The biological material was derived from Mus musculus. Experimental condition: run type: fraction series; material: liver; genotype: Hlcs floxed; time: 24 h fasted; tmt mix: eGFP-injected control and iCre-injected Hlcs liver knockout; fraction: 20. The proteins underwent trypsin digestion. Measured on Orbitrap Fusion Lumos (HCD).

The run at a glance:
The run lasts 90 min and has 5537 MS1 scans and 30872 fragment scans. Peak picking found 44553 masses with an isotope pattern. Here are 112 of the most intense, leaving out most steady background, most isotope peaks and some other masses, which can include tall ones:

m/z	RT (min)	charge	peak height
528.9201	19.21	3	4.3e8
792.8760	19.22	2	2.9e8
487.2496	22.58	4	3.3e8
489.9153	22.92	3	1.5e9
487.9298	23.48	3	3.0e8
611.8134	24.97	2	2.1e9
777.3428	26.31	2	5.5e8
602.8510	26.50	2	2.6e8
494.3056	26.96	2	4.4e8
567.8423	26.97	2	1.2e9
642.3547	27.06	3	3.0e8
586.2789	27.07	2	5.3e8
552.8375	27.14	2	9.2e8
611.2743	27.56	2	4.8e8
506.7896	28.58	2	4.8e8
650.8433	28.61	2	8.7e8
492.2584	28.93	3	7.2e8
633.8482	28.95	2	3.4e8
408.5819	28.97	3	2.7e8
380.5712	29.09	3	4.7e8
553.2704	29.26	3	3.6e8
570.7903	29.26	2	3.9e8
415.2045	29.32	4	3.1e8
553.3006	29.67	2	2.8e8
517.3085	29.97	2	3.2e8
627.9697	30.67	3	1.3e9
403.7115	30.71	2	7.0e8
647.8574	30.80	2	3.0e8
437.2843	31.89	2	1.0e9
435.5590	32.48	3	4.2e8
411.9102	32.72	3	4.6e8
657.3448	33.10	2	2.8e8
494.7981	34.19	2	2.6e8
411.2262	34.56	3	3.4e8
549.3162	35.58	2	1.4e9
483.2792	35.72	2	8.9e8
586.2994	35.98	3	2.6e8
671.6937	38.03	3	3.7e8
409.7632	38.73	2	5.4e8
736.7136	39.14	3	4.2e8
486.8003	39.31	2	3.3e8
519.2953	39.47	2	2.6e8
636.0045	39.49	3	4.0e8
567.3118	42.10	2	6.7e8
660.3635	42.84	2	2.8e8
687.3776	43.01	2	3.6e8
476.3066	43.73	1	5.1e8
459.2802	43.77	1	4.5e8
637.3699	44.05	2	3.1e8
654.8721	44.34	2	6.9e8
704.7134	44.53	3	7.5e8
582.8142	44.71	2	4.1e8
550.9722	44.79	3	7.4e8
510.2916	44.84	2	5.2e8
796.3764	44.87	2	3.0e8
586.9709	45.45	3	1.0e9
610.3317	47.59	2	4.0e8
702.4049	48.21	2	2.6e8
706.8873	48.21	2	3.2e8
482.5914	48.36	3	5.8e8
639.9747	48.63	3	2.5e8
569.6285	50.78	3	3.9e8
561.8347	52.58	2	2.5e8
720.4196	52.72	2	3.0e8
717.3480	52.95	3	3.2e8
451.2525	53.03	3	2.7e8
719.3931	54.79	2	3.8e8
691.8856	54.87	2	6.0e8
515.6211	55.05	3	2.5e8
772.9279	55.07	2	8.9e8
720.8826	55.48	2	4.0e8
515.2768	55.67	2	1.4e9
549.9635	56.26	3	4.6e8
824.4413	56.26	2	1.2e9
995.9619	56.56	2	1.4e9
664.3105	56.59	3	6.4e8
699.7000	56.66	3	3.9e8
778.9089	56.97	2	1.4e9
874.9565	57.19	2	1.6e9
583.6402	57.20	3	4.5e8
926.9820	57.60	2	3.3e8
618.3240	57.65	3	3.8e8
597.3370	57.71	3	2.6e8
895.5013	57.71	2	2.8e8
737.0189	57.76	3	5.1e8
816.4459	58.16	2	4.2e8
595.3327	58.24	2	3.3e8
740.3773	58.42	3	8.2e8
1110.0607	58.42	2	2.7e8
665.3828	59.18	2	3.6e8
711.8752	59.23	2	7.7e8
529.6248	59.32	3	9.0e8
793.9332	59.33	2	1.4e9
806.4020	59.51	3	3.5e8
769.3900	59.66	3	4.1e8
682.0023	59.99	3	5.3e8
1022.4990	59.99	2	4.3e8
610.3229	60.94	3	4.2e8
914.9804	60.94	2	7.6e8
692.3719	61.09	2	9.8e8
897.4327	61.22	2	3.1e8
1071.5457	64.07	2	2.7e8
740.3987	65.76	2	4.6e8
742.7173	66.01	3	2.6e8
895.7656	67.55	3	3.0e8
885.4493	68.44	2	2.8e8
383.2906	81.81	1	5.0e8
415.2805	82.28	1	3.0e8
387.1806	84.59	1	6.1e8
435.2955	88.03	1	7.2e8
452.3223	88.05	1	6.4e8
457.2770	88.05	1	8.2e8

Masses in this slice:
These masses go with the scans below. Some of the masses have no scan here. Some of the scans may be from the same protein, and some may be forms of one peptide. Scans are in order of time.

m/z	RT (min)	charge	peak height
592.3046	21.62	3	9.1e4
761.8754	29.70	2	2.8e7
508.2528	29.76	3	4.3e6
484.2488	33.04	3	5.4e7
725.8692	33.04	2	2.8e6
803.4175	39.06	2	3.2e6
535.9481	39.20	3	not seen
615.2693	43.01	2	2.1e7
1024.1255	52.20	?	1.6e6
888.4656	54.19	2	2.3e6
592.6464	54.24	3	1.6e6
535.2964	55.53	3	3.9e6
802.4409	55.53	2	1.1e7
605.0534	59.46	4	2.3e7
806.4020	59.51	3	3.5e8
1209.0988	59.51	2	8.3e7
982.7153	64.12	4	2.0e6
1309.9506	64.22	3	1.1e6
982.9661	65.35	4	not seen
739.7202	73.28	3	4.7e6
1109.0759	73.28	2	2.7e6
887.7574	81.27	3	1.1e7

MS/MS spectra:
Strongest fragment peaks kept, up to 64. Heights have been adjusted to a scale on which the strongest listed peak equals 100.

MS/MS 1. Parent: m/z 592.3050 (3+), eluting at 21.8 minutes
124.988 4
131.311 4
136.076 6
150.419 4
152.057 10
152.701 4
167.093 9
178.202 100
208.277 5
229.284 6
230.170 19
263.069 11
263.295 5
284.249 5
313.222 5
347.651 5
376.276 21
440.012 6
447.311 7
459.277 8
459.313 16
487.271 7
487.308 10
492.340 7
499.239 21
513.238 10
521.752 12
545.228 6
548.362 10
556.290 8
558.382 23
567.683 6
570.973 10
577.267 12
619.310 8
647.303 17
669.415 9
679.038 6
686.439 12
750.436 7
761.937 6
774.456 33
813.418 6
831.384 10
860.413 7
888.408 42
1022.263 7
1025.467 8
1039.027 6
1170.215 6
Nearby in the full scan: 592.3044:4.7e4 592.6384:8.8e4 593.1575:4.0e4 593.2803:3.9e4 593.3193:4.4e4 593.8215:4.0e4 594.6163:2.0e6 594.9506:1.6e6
Suggested sequence: [+229.1629]-EQC[+57.0215]PSGHQVM[+15.9949]K[+229.1629], probability 80%
Identified fragments:
tag ion	230.170
y1	376.276
a2	459.277
y2-CH4SO	459.313
b2	487.271
b7²⁺	513.238
y8-NH3²⁺	556.290
y3-CH4SO	558.382
precursor-CH4SO³⁺	570.973
b8²⁺	577.267
a3	619.310
b3	647.303
y4-CH4SO	686.439
y4	750.436
b5	831.384
a6	860.413
b6	888.408
b7	1025.467

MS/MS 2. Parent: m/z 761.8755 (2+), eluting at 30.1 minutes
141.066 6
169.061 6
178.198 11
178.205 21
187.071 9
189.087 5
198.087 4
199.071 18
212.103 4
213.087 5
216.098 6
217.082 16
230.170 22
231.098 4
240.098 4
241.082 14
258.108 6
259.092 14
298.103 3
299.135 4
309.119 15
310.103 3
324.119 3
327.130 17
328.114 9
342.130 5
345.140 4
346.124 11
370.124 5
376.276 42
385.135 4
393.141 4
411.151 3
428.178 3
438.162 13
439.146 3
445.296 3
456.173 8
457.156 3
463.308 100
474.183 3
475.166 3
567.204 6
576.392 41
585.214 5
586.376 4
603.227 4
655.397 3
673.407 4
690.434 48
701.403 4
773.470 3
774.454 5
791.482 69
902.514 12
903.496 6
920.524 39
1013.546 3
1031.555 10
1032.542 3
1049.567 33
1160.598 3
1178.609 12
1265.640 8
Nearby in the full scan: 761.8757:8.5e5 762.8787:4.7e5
Suggested sequence: EGASEEETNLSK[+229.1629], probability 99%
Identified fragments:
b2-H2O	169.061
b2	187.071
internal-SE-CO	189.087
internal-TN-H2O	198.087
internal-SE-H2O	199.071
internal-ET-H2O	213.087
internal-TN	216.098
internal-SE	217.082
tag ion	230.170
internal-ET	231.098
b3-H2O	240.098
internal-EE-H2O	241.082
b3	258.108
internal-EE	259.092
b4-H2O	327.130
internal-SEE-H2O	328.114
b4	345.140
internal-SEE	346.124
y1	376.276
y2-H2O	445.296
b5-H2O	456.173
y2	463.308
b5	474.183
internal-SEEE	475.166
y3	576.392
b6-H2O	585.214
b6	603.227
y4-NH3	673.407
y4	690.434
y5-H2O	773.470
y5-NH3	774.454
y5	791.482
y6-H2O	902.514
y6-NH3	903.496
y6	920.524
y7-H2O	1031.555
y7-NH3	1032.542
y7	1049.567
y8-H2O	1160.598
y8	1178.609
y9	1265.640

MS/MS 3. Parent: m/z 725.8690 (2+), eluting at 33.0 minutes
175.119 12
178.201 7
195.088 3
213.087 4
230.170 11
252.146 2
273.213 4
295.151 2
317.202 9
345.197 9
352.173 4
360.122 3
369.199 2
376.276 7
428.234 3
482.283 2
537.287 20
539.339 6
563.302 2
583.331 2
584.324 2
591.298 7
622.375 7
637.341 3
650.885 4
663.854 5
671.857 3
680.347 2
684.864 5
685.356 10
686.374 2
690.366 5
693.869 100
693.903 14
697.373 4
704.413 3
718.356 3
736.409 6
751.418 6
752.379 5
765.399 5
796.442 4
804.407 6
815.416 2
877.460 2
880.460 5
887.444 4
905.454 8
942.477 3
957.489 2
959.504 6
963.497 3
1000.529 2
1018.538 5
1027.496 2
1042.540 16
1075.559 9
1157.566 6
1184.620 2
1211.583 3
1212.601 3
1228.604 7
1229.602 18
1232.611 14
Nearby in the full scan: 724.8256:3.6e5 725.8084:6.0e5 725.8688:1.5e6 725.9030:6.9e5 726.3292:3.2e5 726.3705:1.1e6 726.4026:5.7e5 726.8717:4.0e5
Suggested sequence: [+229.1629]-DM[+15.9949]YVNTIGHR, probability 90%
Identified fragments:
y1	175.119
tag ion	230.170
y2-NH3	295.151
a1	317.202
b1	345.197
y3-NH3	352.173
y3	369.199
b2-CH4SO	428.234
y4	482.283
y5	583.331
b3-CH4SO	591.298
y6-NH3	680.347
b4-CH4SO	690.366
precursor-CH4SO²⁺	693.869
y6	697.373
y7	796.442
b5-CH4SO	804.407
b6-CH4SO	905.454
y8-NH3	942.477
y8	959.504
b7-CH4SO	1018.538
y9-CH4SO	1042.540
b8-CH4SO	1075.559

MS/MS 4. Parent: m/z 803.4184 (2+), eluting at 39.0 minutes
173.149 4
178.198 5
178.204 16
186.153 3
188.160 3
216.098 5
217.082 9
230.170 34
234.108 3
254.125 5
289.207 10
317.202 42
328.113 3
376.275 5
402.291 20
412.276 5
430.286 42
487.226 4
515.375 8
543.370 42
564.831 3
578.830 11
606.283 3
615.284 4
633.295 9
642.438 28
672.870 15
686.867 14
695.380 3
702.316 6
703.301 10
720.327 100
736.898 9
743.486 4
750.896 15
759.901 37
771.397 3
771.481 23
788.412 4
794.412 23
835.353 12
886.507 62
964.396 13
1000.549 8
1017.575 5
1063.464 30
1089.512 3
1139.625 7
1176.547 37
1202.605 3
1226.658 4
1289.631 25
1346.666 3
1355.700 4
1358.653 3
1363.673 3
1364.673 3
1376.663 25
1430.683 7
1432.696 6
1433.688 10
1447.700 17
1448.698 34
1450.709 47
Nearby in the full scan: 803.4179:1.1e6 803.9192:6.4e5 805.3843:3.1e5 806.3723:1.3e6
Suggested sequence: [+229.1629]-SIIVEDNRSEQS, probability 99%
Identified fragments:
y2-H2O	216.098
y2-NH3	217.082
tag ion	230.170
y2	234.108
a1	289.207
b1	317.202
a2	402.291
b2-H2O	412.276
b2	430.286
internal-NRSE	487.226
a3	515.375
b3	543.370
b8²⁺	578.830
y5	606.283
b4	642.438
b10²⁺	686.867
y6-H2O	702.316
y6-NH3	703.301
y6	720.327
a5	743.486
b11²⁺	750.896
b5	771.481
precursor-H2O²⁺	794.412
y7	835.353
b6	886.507
y8	964.396
b7	1000.549
y9	1063.464
b8-NH3	1139.625
y10	1176.547
b9-NH3	1226.658
y11	1289.631
b10-NH3	1355.700

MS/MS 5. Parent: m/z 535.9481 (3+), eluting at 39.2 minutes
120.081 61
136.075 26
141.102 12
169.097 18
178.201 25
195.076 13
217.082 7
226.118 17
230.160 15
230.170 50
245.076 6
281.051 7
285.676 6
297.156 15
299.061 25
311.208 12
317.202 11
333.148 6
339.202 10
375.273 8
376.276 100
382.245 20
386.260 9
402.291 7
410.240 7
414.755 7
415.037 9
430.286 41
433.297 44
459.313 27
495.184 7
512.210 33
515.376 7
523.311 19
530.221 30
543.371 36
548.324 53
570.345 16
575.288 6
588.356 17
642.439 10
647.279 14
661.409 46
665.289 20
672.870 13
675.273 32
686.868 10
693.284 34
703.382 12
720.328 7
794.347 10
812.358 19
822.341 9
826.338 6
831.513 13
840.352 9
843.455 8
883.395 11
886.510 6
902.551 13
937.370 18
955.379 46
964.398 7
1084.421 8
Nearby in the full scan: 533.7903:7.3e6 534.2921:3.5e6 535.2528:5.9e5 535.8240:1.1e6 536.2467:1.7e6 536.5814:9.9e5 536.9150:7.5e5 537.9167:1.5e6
The same neutral mass as scan 4, in a different charge state and at about the same time. The peaks in common include that scan's b1, b2, b3, b4, b6, b10²⁺, y6 and y8.
Suggested sequence: [+229.1629]-SIIVEDNRSEQS, probability 90%
Identified fragments:
y2-NH3	217.082
tag ion	230.170
b1	317.202
a2	402.291
b2	430.286
a3	515.376
b3	543.371
b4	642.439
b10²⁺	686.868
y6	720.328
b6	886.510
y8	964.398

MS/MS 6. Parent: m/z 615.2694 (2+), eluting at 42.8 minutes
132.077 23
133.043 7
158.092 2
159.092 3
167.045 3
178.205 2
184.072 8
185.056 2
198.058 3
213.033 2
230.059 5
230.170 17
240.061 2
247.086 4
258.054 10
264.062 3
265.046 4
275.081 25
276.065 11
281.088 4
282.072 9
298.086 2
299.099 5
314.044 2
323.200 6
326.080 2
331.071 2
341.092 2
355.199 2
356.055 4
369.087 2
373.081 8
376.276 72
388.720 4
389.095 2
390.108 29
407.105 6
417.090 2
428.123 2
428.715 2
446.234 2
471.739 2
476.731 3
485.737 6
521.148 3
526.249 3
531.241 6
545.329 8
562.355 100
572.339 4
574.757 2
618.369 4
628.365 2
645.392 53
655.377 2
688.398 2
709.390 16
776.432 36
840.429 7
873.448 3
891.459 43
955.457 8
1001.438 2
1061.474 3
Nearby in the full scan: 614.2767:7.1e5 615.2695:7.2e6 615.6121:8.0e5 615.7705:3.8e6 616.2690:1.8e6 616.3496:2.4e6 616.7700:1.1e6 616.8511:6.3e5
Suggested sequence: NC[+57.0215]DMM[+15.9949]WK[+229.1629], probability 99%
Identified fragments:
immonium C(cam)	133.043
immonium W	159.092
tag ion	230.170
a2	247.086
b2-NH3	258.054
b2	275.081
internal-C[+57.0215]D	276.065
b3-NH3	373.081
y1	376.276
b3	390.108
internal-C[+57.0215]DM	407.105
b4	521.148
y2-NH3	545.329
y2	562.355
y3-CH4SO	645.392
y3	709.390
y4-CH4SO	776.432
y4	840.429
y5-CH4SO	891.459
y5	955.457

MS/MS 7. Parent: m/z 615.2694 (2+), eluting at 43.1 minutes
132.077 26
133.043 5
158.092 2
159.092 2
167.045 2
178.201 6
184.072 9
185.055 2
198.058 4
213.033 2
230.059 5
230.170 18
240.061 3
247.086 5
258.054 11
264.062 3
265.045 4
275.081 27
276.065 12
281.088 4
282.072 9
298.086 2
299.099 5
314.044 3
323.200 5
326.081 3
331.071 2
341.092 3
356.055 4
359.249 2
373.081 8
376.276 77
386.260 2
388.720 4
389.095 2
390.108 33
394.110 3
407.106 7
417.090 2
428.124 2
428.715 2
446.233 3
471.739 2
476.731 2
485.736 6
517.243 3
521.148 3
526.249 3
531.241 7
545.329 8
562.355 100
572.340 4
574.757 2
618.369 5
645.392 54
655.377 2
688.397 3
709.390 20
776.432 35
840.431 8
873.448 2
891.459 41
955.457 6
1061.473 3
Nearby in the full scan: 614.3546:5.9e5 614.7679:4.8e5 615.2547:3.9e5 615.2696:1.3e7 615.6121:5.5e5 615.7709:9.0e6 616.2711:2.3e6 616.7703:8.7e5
Same precursor as scan 6 and at about the same time. Shared peaks include that scan's b2, b3, b4, y1, y2, y3, y4 and y5.
Suggested sequence: NC[+57.0215]DMM[+15.9949]WK[+229.1629], probability 99%
Identified fragments:
immonium C(cam)	133.043
immonium W	159.092
tag ion	230.170
a2	247.086
b2-NH3	258.054
b2	275.081
internal-C[+57.0215]D	276.065
y1-NH3	359.249
b3-NH3	373.081
y1	376.276
b3	390.108
internal-DMM[+15.9949]	394.110
internal-C[+57.0215]DM	407.106
b4	521.148
y2-NH3	545.329
y2	562.355
y3-CH4SO	645.392
y3	709.390
y4-CH4SO	776.432
y4	840.431
y5-CH4SO	891.459
y5	955.457

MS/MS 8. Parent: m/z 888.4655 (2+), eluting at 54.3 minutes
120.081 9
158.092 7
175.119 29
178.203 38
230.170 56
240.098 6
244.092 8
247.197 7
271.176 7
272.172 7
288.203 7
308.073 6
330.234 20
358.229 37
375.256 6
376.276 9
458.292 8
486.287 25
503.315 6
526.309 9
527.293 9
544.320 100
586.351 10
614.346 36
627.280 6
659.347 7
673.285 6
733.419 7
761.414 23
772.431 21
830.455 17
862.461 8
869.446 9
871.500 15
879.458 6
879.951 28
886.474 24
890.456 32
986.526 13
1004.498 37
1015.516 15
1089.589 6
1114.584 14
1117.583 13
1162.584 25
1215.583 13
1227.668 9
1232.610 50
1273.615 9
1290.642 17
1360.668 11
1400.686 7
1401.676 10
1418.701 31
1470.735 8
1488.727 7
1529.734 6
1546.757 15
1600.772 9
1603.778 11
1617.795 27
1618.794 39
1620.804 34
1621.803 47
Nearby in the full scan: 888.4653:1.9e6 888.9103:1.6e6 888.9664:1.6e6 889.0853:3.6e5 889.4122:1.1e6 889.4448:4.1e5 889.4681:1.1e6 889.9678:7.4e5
Suggested sequence: [+229.1629]-QQQFENLDQQLR, probability 99%
Identified fragments:
immonium F	120.081
y1-NH3	158.092
y1	175.119
tag ion	230.170
internal-EN	244.092
y2-NH3	271.176
y2	288.203
a1	330.234
b1	358.229
a2	458.292
b2	486.287
y4-H2O	526.309
y4-NH3	527.293
y4	544.320
a3	586.351
b3	614.346
y5	659.347
a4	733.419
b4	761.414
y6	772.431
a5	862.461
y7-NH3	869.446
precursor-H2O²⁺	879.458
precursor-NH3²⁺	879.951
y7	886.474
b5	890.456
b6	1004.498
y8	1015.516
a7	1089.589
b7	1117.583
y9	1162.584
b8-NH3	1215.583
b8	1232.610
y10-NH3	1273.615
y10	1290.642
b9	1360.668
y11-H2O	1400.686
y11-NH3	1401.676
y11	1418.701
b10	1488.727

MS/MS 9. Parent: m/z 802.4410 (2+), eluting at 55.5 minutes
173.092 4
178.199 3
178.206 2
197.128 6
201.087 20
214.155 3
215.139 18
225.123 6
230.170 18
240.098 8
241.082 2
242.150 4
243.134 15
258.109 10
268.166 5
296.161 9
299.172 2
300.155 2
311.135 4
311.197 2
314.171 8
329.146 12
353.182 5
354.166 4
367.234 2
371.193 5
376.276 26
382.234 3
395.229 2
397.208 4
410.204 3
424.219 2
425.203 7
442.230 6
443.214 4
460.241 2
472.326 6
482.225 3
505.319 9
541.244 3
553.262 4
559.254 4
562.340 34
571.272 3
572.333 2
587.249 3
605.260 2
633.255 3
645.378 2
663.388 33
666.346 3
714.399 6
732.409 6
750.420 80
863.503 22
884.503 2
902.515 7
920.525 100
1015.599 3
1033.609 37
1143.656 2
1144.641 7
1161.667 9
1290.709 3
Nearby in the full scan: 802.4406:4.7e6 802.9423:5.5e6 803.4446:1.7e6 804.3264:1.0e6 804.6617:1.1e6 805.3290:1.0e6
Suggested sequence: ELAEQLGLSTGEK[+229.1629], probability 99%
Identified fragments:
internal-AE-CO	173.092
internal-AE	201.087
internal-QL-CO	214.155
a2	215.139
b2-H2O	225.123
tag ion	230.170
internal-EQ-H2O	240.098
internal-QL	242.150
b2	243.134
internal-EQ	258.109
b3-H2O	296.161
internal-QLG	299.172
internal-AEQ-H2O	311.135
b3	314.171
internal-AEQ	329.146
internal-EQL-H2O	353.182
internal-EQL	371.193
y1	376.276
b4-H2O	425.203
internal-LAEQ	442.230
b4	443.214
y2	505.319
b5-H2O	553.262
y3	562.340
b5	571.272
y9-H2O²⁺	572.333
y4-H2O	645.378
y4	663.388
b6-H2O	666.346
y5-H2O	732.409
y5	750.420
y6	863.503
y7-H2O	902.515
y7	920.525
y8-H2O	1015.599
y8	1033.609
y9-H2O	1143.656
y9-NH3	1144.641
y9	1161.667
y10	1290.709

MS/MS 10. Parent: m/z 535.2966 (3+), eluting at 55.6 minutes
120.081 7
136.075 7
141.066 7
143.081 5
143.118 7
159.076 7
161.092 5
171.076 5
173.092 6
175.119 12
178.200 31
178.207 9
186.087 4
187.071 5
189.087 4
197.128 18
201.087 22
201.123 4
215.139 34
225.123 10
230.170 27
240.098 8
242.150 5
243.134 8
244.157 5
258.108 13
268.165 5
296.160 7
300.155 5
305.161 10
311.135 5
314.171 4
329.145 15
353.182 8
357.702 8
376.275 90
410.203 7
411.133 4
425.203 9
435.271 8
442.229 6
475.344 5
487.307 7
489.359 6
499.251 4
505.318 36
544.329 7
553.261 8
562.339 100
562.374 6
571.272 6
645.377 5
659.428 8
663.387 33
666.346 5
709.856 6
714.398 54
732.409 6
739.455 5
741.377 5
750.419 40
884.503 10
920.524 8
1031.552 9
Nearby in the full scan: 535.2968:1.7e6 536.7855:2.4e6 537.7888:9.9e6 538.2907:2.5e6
The same neutral mass as scan 9, at another charge and at about the same time. Shared peaks include scan 9's b3, b5, y1, y2, y3, y4, y5 and y7.
Suggested sequence: ELAEQLGLSTGEK[+229.1629], probability 99%
Identified fragments:
internal-TG-H2O	141.066
internal-TG	159.076
internal-ST-CO	161.092
internal-ST-H2O	171.076
internal-AE-CO	173.092
internal-GE	187.071
internal-ST	189.087
internal-AE	201.087
internal-LS	201.123
a2	215.139
b2-H2O	225.123
tag ion	230.170
internal-EQ-H2O	240.098
internal-QL	242.150
b2	243.134
y2-H2O²⁺	244.157
internal-EQ	258.108
b3-H2O	296.160
internal-AEQ-H2O	311.135
b3	314.171
internal-AEQ	329.145
y1	376.275
b4-H2O	425.203
internal-LAEQ	442.229
y2-H2O	487.307
y2	505.318
y3-H2O	544.329
b5-H2O	553.261
y3	562.339
b5	571.272
y4-H2O	645.377
y4	663.387
b6-H2O	666.346
y5-H2O	732.409
b7	741.377
y5	750.419
y7	920.524

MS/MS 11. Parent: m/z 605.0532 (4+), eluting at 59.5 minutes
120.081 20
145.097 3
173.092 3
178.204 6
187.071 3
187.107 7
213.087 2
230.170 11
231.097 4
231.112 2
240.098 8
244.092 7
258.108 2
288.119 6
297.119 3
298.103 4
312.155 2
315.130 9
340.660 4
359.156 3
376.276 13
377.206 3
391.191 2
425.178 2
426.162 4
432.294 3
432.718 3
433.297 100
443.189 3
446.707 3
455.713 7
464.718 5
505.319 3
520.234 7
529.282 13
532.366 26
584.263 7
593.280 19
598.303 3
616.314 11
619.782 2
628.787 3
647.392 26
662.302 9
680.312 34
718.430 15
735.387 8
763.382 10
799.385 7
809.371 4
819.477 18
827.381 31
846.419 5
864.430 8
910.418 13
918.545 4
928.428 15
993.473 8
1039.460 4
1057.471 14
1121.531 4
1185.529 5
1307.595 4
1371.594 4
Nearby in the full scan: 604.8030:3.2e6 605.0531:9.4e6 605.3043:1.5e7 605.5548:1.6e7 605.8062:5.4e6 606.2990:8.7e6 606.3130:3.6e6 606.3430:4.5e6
Suggested sequence: [+229.1629]-M[+15.9949]TDSFTEQADQVTADVGK[+229.1629], probability 99%
Identified fragments:
immonium F	120.081
internal-TA-CO	145.097
internal-TA	173.092
internal-AD	187.071
internal-TE-H2O	213.087
tag ion	230.170
internal-TE	231.097
internal-EQ-H2O	240.098
internal-DQ	244.092
internal-EQ	258.108
internal-TAD	288.119
internal-QAD	315.130
internal-TEQ	359.156
y1	376.276
b1	377.206
y2	433.297
internal-QADQ	443.189
b3-CH4SO	529.282
y3	532.366
b3	593.280
b4-CH4SO	616.314
y4	647.392
b4-H2O	662.302
b4	680.312
y5	718.430
b5-CH4SO	763.382
a5	799.385
b5-H2O	809.371
y6	819.477
b5	827.381
b6-CH4SO	864.430
b6-H2O	910.418
y7	918.545
b6	928.428
b7-CH4SO	993.473
b7-H2O	1039.460
b7	1057.471
b8-CH4SO	1121.531
b8	1185.529
b10-CH4SO	1307.595
b10	1371.594

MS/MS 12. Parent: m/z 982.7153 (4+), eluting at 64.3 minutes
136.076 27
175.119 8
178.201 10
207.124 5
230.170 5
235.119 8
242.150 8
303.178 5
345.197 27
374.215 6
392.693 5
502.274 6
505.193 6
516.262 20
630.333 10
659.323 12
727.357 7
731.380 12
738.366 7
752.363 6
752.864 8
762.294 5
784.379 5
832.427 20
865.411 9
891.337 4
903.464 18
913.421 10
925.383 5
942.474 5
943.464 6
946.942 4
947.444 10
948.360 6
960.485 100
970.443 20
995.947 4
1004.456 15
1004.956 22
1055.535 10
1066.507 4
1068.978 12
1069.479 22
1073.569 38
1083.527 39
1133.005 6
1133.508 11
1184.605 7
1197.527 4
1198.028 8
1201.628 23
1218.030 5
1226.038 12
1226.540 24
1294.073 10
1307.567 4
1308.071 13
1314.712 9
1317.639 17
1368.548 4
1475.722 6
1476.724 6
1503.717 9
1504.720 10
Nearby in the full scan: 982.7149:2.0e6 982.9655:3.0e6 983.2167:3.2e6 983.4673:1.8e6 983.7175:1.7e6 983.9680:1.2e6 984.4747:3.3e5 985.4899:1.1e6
Suggested sequence: [+229.1629]-N[+0.9840]GNPNGEGLPHWPEYDEQEGYLQIGATTQQAQR, probability 98%
Identified fragments:
immonium Y	136.076
y1	175.119
internal-PH-CO	207.124
tag ion	230.170
internal-PH	235.119
internal-LQ	242.150
y2	303.178
b1	345.197
y3	374.215
y4	502.274
internal-PEYD	505.193
b3	516.262
y5	630.333
b11²⁺	659.323
b5	727.357
y6	731.380
b12²⁺	752.363
b12²⁺ 13C	752.864
internal-PEYDEQ	762.294
b6	784.379
y7	832.427
b14²⁺	865.411
y8	903.464
b7	913.421
y9-H2O	942.474
y9-NH3	943.464
b15²⁺	946.942
b15²⁺ 13C	947.444
y9	960.485
b8	970.443
b16-NH3²⁺	995.947
b16²⁺	1004.456
b16²⁺ 13C	1004.956
a9	1055.535
b9-NH3	1066.507
b17²⁺	1068.978
b17²⁺ 13C	1069.479
y10	1073.569
b9	1083.527
b18²⁺	1133.005
b18²⁺ 13C	1133.508
y11-NH3	1184.605
b19²⁺	1197.527
b19²⁺ 13C	1198.028
y11	1201.628
b20²⁺	1226.038
b20²⁺ 13C	1226.540
b21²⁺	1307.567
y12	1314.712
b11	1317.639
a12	1475.722
a12 13C	1476.724
b12	1503.717
b12 13C	1504.720

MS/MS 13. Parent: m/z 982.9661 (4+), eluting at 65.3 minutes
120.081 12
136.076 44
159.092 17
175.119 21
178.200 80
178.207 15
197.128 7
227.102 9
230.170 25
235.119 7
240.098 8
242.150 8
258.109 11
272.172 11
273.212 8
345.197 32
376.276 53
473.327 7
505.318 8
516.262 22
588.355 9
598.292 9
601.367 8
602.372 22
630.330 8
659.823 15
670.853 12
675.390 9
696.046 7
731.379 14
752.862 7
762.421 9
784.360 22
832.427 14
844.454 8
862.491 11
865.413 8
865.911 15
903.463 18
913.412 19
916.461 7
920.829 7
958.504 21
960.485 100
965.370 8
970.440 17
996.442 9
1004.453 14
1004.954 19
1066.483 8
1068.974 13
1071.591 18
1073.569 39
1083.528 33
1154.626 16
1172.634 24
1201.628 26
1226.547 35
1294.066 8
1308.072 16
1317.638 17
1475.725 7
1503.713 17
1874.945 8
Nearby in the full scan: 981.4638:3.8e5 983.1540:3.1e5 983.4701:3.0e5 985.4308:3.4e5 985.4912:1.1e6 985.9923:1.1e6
Suggested sequence: [+229.1629]-N[+0.9840]GNPNGEGLPHWPEYDEQEGYLQIGATTQQAQR isolated at M+1, probability 90%
Identified fragments:
immonium Y	136.076
immonium W	159.092
y1	175.119
internal-PE	227.102
tag ion	230.170
internal-PH	235.119
internal-EQ-H2O	240.098
internal-LQ	242.150
internal-EQ	258.109
b1	345.197
b3	516.262
y5	630.330
y6	731.379
y7	832.427
b14²⁺	865.413
b14²⁺ 13C	865.911
y8	903.463
y9	960.485
b8	970.440
b16²⁺	1004.453
b16²⁺ 13C	1004.954
b17²⁺	1068.974
y10	1073.569
b9	1083.528
y11	1201.628
b11	1317.638
a12	1475.725
b12	1503.713

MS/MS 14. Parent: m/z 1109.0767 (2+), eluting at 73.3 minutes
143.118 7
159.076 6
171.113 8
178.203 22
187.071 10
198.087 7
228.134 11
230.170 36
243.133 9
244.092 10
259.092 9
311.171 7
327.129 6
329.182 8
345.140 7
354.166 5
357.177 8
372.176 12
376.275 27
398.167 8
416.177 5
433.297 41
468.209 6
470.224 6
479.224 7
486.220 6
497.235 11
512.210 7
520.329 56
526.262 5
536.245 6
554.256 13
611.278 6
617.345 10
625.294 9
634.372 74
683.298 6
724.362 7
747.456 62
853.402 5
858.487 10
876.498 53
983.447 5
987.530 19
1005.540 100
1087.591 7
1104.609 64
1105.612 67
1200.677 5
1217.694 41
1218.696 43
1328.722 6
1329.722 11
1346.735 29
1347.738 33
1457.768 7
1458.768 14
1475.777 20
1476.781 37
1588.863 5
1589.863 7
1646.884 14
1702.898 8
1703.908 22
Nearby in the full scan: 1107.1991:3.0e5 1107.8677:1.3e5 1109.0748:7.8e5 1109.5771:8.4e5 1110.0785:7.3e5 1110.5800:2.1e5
Suggested sequence: VAGTGEGGLEELVEELNSGK[+229.1629], probability 99%
Identified fragments:
a2	143.118
internal-GT	159.076
b2	171.113
internal-GE	187.071
b3	228.134
tag ion	230.170
internal-LE	243.133
internal-GEG	244.092
internal-EE	259.092
b4-H2O	311.171
b4	329.182
internal-GTGE	345.140
internal-LEE-H2O	354.166
internal-ELN	357.177
internal-LEE	372.176
y1	376.275
y2	433.297
internal-EELN	486.220
b6-H2O	497.235
y3	520.329
b7-H2O	554.256
b8-H2O	611.278
y4-NH3	617.345
y4	634.372
b9-H2O	724.362
y5	747.456
b10-H2O	853.402
y6-H2O	858.487
y6	876.498
y7-H2O	987.530
y7	1005.540
y8-NH3	1087.591
y8	1104.609
y8 13C	1105.612
y9-NH3	1200.677
y9	1217.694
y9 13C	1218.696
y10-H2O	1328.722
y10	1346.735
y10 13C	1347.738
y11-H2O	1457.768
y11	1475.777
y12	1588.863
y12 13C	1589.863
y14	1702.898

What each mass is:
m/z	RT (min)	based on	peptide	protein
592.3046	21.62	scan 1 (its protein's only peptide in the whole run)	[+229.1629]-EQC[+57.0215]PSGHQVM[+15.9949]K[+229.1629] (uncertain)	Neil2, if the peptide is right (rests on one peptide)
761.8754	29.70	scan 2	EGASEEETNLSK[+229.1629]	Ces1c
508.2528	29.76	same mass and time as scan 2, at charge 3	EGASEEETNLSK[+229.1629]	Ces1c
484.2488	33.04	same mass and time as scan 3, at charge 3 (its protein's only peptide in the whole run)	[+229.1629]-DM[+15.9949]YVNTIGHR	Eci1 (rests on one peptide)
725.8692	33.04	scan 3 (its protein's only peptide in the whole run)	[+229.1629]-DM[+15.9949]YVNTIGHR	Eci1 (rests on one peptide)
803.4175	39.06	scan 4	[+229.1629]-SIIVEDNRSEQS	Timm21
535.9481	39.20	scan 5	[+229.1629]-SIIVEDNRSEQS	Timm21
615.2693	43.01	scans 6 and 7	NC[+57.0215]DMM[+15.9949]WK[+229.1629]	Qdpr
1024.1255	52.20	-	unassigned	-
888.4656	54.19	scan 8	[+229.1629]-QQQFENLDQQLR	Snx2
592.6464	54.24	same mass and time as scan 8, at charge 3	[+229.1629]-QQQFENLDQQLR	Snx2
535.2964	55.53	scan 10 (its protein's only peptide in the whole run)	ELAEQLGLSTGEK[+229.1629]	Eif3g (rests on one peptide)
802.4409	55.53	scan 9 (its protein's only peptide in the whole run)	ELAEQLGLSTGEK[+229.1629]	Eif3g (rests on one peptide)
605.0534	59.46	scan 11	[+229.1629]-M[+15.9949]TDSFTEQADQVTADVGK[+229.1629]	Qdpr
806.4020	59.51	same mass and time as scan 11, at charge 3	[+229.1629]-M[+15.9949]TDSFTEQADQVTADVGK[+229.1629]	Qdpr
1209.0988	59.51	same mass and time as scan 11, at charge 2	[+229.1629]-M[+15.9949]TDSFTEQADQVTADVGK[+229.1629]	Qdpr
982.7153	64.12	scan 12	[+229.1629]-N[+0.9840]GNPNGEGLPHWPEYDEQEGYLQIGATTQQAQR	Ces1c
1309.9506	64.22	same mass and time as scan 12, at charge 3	[+229.1629]-N[+0.9840]GNPNGEGLPHWPEYDEQEGYLQIGATTQQAQR	Ces1c
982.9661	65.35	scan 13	[+229.1629]-N[+0.9840]GNPNGEGLPHWPEYDEQEGYLQIGATTQQAQR isolated at M+1	Ces1c
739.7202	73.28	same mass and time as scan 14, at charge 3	VAGTGEGGLEELVEELNSGK[+229.1629]	Dbnl
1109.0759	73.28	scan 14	VAGTGEGGLEELVEELNSGK[+229.1629]	Dbnl
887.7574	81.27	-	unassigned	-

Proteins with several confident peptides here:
- Scans 2, 12 and 13: 2 peptides of Carboxylesterase 1C (Ces1c, P23953). These scans cover residues 470-481 and 493-525 of its 554 residues.
- Scans 6, 7 and 11: 2 peptides of Dihydropteridine reductase (Qdpr, Q8BVI4). These scans cover residues 53-70 and 100-106 of its 241 residues.